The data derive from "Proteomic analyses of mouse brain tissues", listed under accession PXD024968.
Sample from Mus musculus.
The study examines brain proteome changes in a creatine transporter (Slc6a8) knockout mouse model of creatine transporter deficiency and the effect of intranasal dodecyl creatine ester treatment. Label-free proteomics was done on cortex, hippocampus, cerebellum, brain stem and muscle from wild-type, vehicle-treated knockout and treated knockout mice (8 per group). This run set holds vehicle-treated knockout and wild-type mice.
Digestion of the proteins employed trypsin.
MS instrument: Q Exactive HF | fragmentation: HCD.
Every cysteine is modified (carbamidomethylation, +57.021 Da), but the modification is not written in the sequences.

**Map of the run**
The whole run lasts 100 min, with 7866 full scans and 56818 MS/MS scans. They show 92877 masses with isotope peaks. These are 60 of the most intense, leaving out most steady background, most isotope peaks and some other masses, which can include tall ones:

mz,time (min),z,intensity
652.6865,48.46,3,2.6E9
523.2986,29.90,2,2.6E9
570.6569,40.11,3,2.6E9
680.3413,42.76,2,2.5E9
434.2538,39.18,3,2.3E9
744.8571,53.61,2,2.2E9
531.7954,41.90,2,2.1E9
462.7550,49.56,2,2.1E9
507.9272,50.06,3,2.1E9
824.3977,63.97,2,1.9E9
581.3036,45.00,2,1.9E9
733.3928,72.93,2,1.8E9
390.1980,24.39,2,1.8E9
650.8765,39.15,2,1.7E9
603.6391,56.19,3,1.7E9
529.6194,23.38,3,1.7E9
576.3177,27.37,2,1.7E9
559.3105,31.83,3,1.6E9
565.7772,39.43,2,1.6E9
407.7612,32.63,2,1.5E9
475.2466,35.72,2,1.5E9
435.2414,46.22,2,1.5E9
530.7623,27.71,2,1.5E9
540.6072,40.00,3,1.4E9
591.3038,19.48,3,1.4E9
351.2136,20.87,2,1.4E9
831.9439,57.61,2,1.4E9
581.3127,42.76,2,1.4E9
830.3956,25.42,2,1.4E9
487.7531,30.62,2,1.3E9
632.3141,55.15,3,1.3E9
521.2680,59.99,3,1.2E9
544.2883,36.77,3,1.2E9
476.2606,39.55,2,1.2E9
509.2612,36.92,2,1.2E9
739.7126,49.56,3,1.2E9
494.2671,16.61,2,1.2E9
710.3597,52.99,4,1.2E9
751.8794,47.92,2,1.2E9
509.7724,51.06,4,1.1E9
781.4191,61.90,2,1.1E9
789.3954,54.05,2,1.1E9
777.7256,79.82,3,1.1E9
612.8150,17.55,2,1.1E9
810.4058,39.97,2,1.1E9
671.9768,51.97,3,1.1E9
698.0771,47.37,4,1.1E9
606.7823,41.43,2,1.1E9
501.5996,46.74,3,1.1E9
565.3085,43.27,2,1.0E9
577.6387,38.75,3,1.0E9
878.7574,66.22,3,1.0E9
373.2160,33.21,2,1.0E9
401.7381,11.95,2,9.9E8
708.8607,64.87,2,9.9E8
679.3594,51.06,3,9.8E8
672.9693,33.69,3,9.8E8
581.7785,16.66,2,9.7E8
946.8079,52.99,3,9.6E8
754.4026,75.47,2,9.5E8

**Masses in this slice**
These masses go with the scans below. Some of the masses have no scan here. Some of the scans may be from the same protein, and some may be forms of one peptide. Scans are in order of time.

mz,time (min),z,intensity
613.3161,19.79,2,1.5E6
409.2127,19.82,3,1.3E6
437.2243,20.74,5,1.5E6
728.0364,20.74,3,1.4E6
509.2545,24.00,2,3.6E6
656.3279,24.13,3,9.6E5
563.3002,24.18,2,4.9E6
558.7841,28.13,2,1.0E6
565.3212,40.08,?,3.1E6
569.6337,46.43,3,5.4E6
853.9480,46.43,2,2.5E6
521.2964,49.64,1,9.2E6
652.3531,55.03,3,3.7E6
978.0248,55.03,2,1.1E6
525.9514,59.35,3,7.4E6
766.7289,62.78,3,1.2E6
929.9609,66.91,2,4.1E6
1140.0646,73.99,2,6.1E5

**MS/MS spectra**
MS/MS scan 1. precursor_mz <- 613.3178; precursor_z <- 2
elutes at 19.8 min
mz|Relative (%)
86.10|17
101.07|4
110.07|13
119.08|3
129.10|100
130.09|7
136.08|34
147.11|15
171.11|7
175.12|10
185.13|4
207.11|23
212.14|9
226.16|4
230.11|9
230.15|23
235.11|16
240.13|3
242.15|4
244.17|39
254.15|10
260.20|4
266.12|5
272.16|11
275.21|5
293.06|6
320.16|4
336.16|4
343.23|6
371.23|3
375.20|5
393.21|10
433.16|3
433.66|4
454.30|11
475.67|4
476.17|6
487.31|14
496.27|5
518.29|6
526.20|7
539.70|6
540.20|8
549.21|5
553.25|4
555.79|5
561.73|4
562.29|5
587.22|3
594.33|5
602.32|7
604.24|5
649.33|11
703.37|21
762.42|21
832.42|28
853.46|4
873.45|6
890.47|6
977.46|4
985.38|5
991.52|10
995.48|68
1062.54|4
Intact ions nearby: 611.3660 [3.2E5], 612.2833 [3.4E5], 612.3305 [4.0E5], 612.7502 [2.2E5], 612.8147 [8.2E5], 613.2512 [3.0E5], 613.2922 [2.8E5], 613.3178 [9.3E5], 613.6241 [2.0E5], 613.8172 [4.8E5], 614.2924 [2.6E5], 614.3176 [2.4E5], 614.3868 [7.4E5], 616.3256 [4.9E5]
Matched peaks: 147.11 y1; 275.21 y2; 518.29 y4; 649.33 y5; 762.42 y6; 890.47 y7; 991.52 y8; 496.27 y8^2; 235.11 b2; 336.16 b3; 129.10 y1-H2O; 130.09 y1-NH3; 873.45 y7-NH3; 207.11 a2; 86.10 imm L/I; 101.07 imm Q; 136.08 imm Y
Peptide: YATQLMNEKK
ID confidence: 0.99
Source protein: Nebulin (Neb, A0A571BF58)
Likely co-fragmented peptide: TKYETDAIQR, charge 2, m/z 612.81; its peaks: 175.12 y1; 230.15 b2; 393.21 b3; 602.32 y5; 703.37 y6; 832.42 y7; 995.48 y8

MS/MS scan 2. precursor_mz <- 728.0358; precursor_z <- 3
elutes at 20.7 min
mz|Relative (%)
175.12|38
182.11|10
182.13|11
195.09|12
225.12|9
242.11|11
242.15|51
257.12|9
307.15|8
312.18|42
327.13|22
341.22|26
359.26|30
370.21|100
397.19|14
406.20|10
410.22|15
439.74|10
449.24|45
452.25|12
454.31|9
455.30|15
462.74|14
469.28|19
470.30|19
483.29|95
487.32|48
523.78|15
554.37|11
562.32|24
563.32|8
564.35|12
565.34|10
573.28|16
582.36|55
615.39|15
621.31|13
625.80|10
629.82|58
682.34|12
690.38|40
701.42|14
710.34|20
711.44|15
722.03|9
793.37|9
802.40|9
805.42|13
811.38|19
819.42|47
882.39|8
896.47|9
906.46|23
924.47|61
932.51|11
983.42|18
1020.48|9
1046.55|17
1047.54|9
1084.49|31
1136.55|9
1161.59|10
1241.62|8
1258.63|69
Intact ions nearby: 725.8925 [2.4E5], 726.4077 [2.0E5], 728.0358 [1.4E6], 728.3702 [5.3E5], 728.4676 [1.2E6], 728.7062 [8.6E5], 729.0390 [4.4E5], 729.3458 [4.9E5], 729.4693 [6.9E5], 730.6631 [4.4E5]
Matched peaks: 175.12 y1; 312.18 y2; 449.24 y3; 225.12 y3^2; 562.32 y4; 690.38 y5; 819.42 y6; 932.51 y7; 1046.55 y8; 523.78 y8^2; 1161.59 y9; 1258.63 y10; 629.82 y10^2; 805.42 y13^2; 410.22 b4; 573.28 b5; 710.34 b6; 811.38 b7; 406.20 b7^2; 924.47 b8; 462.74 b8^2; 1136.55 b10; 625.80 b11^2; 682.34 b12^2; 802.40 y6-NH3; 621.31 y10-NH3^2; 793.37 b7-H2O; 397.19 b7-H2O^2; 906.46 b8-H2O; 896.47 a8; 722.03 precursor-H2O^3; 195.09 internal-GH; 242.15 internal-QL; 327.13 internal-PDN
Peptide: SKGHYHTIPDNLEQLHHR
ID confidence: 0.99
Source protein: Nebulin (Neb, A0A571BF58)

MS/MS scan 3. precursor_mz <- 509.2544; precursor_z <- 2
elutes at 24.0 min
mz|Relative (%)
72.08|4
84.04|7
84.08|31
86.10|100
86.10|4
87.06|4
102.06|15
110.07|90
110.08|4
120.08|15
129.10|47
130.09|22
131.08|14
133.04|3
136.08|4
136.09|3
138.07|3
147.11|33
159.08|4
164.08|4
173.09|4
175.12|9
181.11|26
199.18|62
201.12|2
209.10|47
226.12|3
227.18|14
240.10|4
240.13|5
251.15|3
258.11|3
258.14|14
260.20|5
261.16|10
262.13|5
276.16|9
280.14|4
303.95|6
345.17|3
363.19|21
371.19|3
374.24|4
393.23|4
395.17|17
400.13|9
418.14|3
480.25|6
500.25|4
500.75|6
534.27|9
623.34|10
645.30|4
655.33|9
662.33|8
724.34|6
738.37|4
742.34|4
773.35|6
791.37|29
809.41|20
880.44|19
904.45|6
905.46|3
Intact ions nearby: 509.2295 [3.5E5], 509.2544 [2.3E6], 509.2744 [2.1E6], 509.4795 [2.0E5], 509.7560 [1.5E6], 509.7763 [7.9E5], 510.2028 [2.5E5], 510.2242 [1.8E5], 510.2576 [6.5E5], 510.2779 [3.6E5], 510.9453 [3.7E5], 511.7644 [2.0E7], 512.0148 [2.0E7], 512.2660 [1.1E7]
Matched peaks: 147.11 y1; 276.16 y2; 363.19 y3; 623.34 y5; 738.37 y6; 809.41 y7; 880.44 y8; 209.10 b2; 280.14 b3; 395.17 b4; 655.33 b6; 129.10 y1-H2O; 130.09 y1-NH3; 258.14 y2-H2O; 262.13 b3-H2O; 724.34 b7-H2O; 181.11 a2; 500.25 precursor-H2O^2; 258.11 internal-AAD; 371.19 internal-AADI; 84.04 imm E-H2O; 84.08 imm K-NH3; 86.10 imm L/I; 102.06 imm E; 110.07 imm H; 120.08 imm F
Peptide: HAADIFSEK
ID confidence: 0.99
Source protein: Nebulin (Neb, A0A571BF58)

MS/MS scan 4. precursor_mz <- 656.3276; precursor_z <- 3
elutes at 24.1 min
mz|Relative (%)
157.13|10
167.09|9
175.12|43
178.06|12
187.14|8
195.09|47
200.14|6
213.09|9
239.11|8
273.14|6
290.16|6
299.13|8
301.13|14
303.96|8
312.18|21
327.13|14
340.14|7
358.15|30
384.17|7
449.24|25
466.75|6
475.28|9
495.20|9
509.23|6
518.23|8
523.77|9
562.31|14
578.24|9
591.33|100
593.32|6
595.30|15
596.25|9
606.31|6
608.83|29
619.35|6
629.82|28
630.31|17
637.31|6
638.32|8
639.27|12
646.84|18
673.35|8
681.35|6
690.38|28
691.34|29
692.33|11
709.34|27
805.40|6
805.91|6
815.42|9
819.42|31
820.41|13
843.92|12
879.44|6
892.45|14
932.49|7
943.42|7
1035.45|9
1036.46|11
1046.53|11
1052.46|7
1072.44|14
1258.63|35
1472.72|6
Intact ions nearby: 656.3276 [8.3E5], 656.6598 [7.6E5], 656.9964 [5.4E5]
Compared with scan 2, the neutral mass is about 215.12 Da lighter. Recurring here: scan 2's y3, y4, y5, y6, y8^2, y10, y10^2 and y13^2. Shifted by that mass: scan 2's b4 to 195.09 (b2 here), b5 to 358.15 (b3 here), b6 to 495.20 (b4 here), b7 to 596.25 (b5 here), b8 to 709.34 (b6 here).
Matched peaks: 175.12 y1; 312.18 y2; 449.24 y3; 562.31 y4; 690.38 y5; 819.42 y6; 466.75 y7^2; 523.77 y8^2; 1258.63 y10; 629.82 y10^2; 805.40 y13^2; 195.09 b2; 358.15 b3; 495.20 b4; 596.25 b5; 709.34 b6; 1035.45 b9; 518.23 b9^2; 673.35 y5-NH3; 340.14 b3-H2O; 578.24 b5-H2O; 691.34 b6-H2O; 509.23 b9-H2O^2; 167.09 a2; 681.35 a6; 213.09 internal-PD; 239.11 internal-HT; 1036.46 b9 isotope
Peptide: GHYHTIPDNLEQLHHR
ID confidence: 0.99
Source protein: Nebulin (Neb, A0A571BF58)

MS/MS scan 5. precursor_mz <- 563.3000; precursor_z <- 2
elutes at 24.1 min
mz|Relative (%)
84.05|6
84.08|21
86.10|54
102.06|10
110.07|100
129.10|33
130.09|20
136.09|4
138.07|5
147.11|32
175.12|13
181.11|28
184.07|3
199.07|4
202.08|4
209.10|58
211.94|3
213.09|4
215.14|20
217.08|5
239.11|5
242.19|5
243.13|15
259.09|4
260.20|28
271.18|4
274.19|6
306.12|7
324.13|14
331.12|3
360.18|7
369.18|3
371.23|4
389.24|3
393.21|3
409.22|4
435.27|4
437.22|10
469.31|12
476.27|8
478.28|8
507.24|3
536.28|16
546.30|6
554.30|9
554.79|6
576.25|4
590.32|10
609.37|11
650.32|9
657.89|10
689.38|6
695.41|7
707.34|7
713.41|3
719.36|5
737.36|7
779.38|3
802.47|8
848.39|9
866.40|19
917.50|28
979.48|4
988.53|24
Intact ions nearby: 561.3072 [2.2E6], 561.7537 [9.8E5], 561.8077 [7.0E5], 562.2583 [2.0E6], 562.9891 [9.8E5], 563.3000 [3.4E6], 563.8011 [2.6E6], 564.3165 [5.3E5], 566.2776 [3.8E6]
Matched peaks: 147.11 y1; 260.20 y2; 389.24 y3; 476.27 y4; 590.32 y5; 689.38 y6; 802.47 y7; 917.50 y8; 988.53 y9; 209.10 b2; 324.13 b3; 437.22 b4; 536.28 b5; 650.32 b6; 737.36 b7; 369.18 b7^2; 866.40 b8; 979.48 b9; 129.10 y1-H2O; 130.09 y1-NH3; 242.19 y2-H2O; 371.23 y3-H2O; 306.12 b3-H2O; 719.36 b7-H2O; 360.18 b7-H2O^2; 848.39 b8-H2O; 181.11 a2; 409.22 a4; 554.30 precursor-H2O^2; 554.79 precursor-NH3^2; 184.07 internal-NS-H2O; 199.07 internal-SE-H2O; 202.08 internal-NS; 215.14 internal-EL-CO; 217.08 internal-SE; 243.13 internal-EL; 331.12 internal-NSE; 84.05 imm E-H2O; 84.08 imm K-NH3; 86.10 imm L/I; 102.06 imm E; 110.07 imm H
Peptide: HADLVNSELK
ID confidence: 0.99
Source protein: Nebulin (Neb, A0A571BF58)

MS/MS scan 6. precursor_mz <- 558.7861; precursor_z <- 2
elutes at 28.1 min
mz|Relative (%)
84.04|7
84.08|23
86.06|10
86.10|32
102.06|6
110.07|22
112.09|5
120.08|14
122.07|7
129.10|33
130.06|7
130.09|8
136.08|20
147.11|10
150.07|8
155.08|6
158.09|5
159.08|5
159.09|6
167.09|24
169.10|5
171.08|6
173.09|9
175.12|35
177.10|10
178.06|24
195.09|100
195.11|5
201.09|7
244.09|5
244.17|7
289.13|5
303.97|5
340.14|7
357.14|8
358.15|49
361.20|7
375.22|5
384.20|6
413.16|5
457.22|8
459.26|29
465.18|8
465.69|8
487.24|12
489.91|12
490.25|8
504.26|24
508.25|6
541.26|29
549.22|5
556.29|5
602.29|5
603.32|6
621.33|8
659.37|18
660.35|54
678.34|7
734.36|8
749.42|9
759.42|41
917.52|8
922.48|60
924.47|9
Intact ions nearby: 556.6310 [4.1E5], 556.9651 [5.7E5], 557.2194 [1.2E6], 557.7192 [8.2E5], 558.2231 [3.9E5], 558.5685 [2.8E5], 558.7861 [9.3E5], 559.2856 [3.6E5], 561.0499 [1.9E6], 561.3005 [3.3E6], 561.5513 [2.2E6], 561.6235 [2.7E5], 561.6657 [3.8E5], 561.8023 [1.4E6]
Matched peaks: 175.12 y1; 504.26 y4; 603.32 y5; 660.35 y6; 759.42 y7; 922.48 y8; 195.09 b2; 358.15 b3; 457.22 b4; 158.09 y1-NH3; 289.13 y2-NH3; 487.24 y4-NH3; 340.14 b3-H2O; 167.09 a2; 110.07 imm H; 112.09 imm R-NH3; 136.08 imm Y
Peptide: GHYVGVPTMR
ID confidence: 0.99
Source protein: Nebulin (Neb, A0A571BF58)

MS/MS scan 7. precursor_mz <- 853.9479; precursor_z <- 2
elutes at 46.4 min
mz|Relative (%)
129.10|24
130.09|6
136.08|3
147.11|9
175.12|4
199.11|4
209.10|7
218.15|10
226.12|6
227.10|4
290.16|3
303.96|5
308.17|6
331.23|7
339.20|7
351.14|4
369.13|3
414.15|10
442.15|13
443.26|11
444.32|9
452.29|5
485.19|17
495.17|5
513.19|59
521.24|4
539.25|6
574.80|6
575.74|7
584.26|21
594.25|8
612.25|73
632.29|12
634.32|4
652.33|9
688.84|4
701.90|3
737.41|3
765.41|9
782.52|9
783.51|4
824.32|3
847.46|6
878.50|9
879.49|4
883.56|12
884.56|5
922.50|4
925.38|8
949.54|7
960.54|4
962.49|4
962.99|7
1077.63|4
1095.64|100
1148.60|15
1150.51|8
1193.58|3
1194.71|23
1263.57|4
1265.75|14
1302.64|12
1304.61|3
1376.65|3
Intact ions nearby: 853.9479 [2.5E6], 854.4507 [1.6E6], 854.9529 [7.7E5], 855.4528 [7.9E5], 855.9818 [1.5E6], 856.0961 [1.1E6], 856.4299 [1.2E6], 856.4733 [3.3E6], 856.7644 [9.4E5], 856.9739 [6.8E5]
Matched peaks: 147.11 y1; 218.15 y2; 331.23 y3; 444.32 y4; 782.52 y7; 883.56 y8; 1095.64 y10; 1194.71 y11; 1265.75 y12; 701.90 y13^2; 442.15 b4; 513.19 b5; 612.25 b6; 824.32 b8; 925.38 b9; 1150.51 b11; 575.74 b11^2; 1263.57 b12; 632.29 b12^2; 1376.65 b13; 688.84 b13^2; 129.10 y1-H2O; 130.09 y1-NH3; 1077.63 y10-H2O; 495.17 b5-H2O; 594.25 b6-H2O; 414.15 a4; 485.19 a5; 584.26 a6; 199.11 internal-TP; 209.10 internal-HA; 226.12 internal-PQ; 308.17 internal-HAV; 339.20 internal-PQI; 369.13 internal-CHA; 452.29 internal-PQIL; 539.25 internal-PDTPQ; 652.33 internal-PDTPQI
Peptide: GSCHAVPDTPQILLAK
ID confidence: 0.99
Source protein: Nebulin (Neb, A0A571BF58)

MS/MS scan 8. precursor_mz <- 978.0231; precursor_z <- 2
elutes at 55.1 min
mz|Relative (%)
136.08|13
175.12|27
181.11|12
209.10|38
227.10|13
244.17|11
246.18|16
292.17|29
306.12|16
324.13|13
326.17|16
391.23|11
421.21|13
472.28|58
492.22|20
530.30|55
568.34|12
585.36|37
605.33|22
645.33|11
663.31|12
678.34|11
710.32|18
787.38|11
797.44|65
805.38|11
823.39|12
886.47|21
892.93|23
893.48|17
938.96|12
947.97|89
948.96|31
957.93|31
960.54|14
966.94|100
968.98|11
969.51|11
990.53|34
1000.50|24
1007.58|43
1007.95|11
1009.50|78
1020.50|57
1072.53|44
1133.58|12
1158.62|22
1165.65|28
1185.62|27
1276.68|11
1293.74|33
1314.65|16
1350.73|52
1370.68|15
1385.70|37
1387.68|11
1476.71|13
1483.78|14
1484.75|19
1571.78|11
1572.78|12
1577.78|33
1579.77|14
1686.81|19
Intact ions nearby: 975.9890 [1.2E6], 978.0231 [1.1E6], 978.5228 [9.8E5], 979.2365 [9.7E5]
Matched peaks: 246.18 y2; 472.28 y4; 585.36 y5; 797.44 y7; 1007.58 y9; 1165.65 y11; 1350.73 y13; 292.17 b2; 421.21 b3; 605.33 b5; 1158.62 b11; 1370.68 b13; 1483.78 b14; 568.34 y5-NH3; 1276.68 y12-NH3; 645.33 b6-NH3; 969.51 precursor-NH3^2; 326.17 internal-IPD; 136.08 imm Y
Peptide: YKEAIGQGTPIPDLPEVK
ID confidence: 0.99
Source protein: Nebulin (Neb, A0A571BF58)

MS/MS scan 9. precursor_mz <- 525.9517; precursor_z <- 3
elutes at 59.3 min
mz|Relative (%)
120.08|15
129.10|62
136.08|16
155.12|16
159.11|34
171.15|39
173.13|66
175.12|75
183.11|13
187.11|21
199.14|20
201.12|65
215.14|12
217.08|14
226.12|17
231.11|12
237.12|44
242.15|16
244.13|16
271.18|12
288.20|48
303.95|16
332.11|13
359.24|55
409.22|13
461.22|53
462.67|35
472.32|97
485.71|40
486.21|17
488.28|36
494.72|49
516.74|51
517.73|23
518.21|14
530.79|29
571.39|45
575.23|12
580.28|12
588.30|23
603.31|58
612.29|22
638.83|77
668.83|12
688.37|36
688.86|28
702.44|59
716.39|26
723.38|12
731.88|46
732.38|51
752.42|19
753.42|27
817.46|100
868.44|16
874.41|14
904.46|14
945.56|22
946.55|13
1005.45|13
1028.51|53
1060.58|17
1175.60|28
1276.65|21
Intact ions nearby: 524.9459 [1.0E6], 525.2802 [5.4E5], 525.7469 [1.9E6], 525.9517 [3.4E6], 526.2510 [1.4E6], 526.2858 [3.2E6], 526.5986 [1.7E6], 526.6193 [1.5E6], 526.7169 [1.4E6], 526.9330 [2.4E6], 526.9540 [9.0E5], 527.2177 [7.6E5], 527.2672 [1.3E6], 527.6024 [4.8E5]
Matched peaks: 175.12 y1; 288.20 y2; 359.24 y3; 472.32 y4; 571.39 y5; 702.44 y6; 817.46 y7; 945.56 y8; 1060.58 y9; 530.79 y9^2; 1175.60 y10; 588.30 y10^2; 1276.65 y11; 638.83 y11^2; 688.37 y12^2; 731.88 y13^2; 201.12 b2; 874.41 b8; 1005.45 b9; 271.18 y2-NH3; 183.11 b2-H2O; 494.72 b9-NH3^2; 173.13 a2; 159.11 internal-SV-CO; 187.11 internal-SV; 217.08 internal-TD; 244.13 internal-DK; 332.11 internal-TDD; 732.38 y13^2 isotope
Peptide: LSVTDDKDMVLALR
ID confidence: 0.99
Source protein: Nebulin (Neb, A0A571BF58)

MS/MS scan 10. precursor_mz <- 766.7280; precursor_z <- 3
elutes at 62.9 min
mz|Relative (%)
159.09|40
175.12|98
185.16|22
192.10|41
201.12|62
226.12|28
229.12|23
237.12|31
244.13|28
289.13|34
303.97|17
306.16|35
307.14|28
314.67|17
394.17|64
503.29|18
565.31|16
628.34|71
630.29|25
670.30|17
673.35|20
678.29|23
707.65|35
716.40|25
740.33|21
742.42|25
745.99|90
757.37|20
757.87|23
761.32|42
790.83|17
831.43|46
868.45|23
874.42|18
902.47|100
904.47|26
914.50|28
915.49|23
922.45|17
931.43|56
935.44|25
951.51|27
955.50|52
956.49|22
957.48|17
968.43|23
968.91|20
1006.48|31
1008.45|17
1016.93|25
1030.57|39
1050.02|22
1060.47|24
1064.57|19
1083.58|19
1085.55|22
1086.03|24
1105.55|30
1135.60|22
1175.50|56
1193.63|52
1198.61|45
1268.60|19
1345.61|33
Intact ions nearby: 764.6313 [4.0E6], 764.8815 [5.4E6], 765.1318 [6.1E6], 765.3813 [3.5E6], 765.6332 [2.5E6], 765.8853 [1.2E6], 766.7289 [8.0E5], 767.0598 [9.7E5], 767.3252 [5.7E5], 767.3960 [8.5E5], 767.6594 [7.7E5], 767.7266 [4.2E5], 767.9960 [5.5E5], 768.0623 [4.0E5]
Matched peaks: 175.12 y1; 716.40 y5; 831.43 y6; 902.47 y7; 1030.57 y8; 1193.63 y9; 1050.02 y17^2; 1085.55 y18^2; 935.44 b8; 1006.48 b9; 1105.55 b10; 1268.60 b11; 159.09 imm W
Peptide: KAYELQSDAVYKADLEWLR
ID confidence: 0.98
Source protein: Nebulin (Neb, A0A571BF58)
Likely co-fragmented peptide: VSGLDEGLMYEYR, charge 2, m/z 766.36; its peaks: 761.32 y5; 931.43 y7; 1060.47 y8; 1175.50 y9

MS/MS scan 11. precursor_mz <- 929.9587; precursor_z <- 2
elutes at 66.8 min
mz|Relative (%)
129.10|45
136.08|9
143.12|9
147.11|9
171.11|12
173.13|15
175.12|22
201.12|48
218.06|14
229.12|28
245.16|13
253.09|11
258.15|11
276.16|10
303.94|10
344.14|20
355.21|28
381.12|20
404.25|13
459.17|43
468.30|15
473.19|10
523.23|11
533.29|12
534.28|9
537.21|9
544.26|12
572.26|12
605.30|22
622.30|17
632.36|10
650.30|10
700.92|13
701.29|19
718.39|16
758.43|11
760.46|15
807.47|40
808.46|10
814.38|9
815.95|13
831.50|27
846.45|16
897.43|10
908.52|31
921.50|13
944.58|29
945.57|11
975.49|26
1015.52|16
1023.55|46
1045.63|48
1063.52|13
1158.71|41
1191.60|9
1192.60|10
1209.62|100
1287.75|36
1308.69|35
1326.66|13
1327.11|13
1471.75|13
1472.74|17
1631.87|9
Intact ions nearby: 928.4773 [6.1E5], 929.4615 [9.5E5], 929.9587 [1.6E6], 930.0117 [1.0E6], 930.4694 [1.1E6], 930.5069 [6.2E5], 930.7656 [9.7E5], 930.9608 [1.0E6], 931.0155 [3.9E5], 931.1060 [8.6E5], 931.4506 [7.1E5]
Matched peaks: 147.11 y1; 355.21 y3; 468.30 y4; 807.47 y7; 908.52 y8; 1023.55 y9; 1209.62 y10; 1308.69 y11; 1471.75 y12; 171.11 b2; 650.30 b6; 129.10 y1-H2O; 201.12 y2-NH3; 1191.60 y10-H2O; 1192.60 y10-NH3; 143.12 a2; 381.12 internal-GCY; 136.08 imm Y; 1472.74 y12 isotope
Peptide: GIGCYVWDTPEILHAK
ID confidence: 0.99
Source protein: Nebulin (Neb, A0A571BF58)
Likely co-fragmented peptide: DIDDLELTLAKVEKEK, charge 2, m/z 930.00; its peaks: 229.12 b2; 276.16 y2; 344.14 b3; 404.25 y3; 459.17 b4; 533.29 y4; 572.26 b5; 632.36 y5; 701.29 b6; 760.46 y6; 814.38 b7; 831.50 y7; 944.58 y8; 1045.63 y9; 1158.71 y10; 1287.75 y11

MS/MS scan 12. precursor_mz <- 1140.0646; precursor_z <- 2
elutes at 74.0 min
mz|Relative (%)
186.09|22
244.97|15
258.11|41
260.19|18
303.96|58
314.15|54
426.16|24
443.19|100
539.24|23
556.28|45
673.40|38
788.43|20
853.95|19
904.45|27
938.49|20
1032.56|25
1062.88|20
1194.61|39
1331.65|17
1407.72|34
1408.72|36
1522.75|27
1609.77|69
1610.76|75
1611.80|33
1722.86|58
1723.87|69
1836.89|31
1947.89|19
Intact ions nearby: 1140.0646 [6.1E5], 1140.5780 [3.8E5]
Matched peaks: 260.19 y2; 673.40 y5; 788.43 y6; 1194.61 y9; 1407.72 y11; 1522.75 y12; 1609.77 y13; 1722.86 y14; 186.09 b2; 314.15 b3; 443.19 b4; 556.28 b5; 426.16 b4-NH3; 539.24 b5-NH3; 258.11 internal-QE; 1408.72 y11 isotope; 1610.76 y13 isotope; 1723.87 y14 isotope
Peptide: NAQEILSDNVYKDDLNWLK as its M+1 isotope
ID confidence: 0.55
Alternative assignments: NAQEILSDN[Deamidated]VYKDDLNWLK [0.25]
Deamidation and a 13C precursor both add about 1 Da.
Source protein: Nebulin (Neb, A0A571BF58), if the peptide is right

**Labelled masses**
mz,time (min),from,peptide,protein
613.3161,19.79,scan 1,YATQLMNEKK,Neb
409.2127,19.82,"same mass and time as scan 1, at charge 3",YATQLMNEKK,Neb
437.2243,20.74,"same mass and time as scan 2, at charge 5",SKGHYHTIPDNLEQLHHR,Neb
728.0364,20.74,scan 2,SKGHYHTIPDNLEQLHHR,Neb
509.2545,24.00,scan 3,HAADIFSEK,Neb
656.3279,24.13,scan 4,GHYHTIPDNLEQLHHR,Neb
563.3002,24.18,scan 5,HADLVNSELK,Neb
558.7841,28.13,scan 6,GHYVGVPTMR,Neb
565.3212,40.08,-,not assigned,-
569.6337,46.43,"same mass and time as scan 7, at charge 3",GSCHAVPDTPQILLAK,Neb
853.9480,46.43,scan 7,GSCHAVPDTPQILLAK,Neb
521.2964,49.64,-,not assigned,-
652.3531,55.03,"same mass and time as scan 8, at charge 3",YKEAIGQGTPIPDLPEVK,Neb
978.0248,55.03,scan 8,YKEAIGQGTPIPDLPEVK,Neb
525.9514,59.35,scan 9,LSVTDDKDMVLALR,Neb
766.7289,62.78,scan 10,KAYELQSDAVYKADLEWLR,Neb
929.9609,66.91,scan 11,GIGCYVWDTPEILHAK,Neb
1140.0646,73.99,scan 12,NAQEILSDNVYKDDLNWLK as its M+1 isotope (uncertain),"Neb, if the peptide is right"

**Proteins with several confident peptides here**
- Scans 1, 2, 3, 4, 5, 6, 7, 8, 9, 10 and 11: 11 peptides of Nebulin (Neb, A0A571BF58). These scans cover residues 4826-4844, 4861-4869, 4983-4992, 5209-5218, 5577-5592, 6120-6129, 6353-6366, 6385-6400, 6633-6650 and 6944-6961 of its 7523 residues. Scan 12 may belong here too.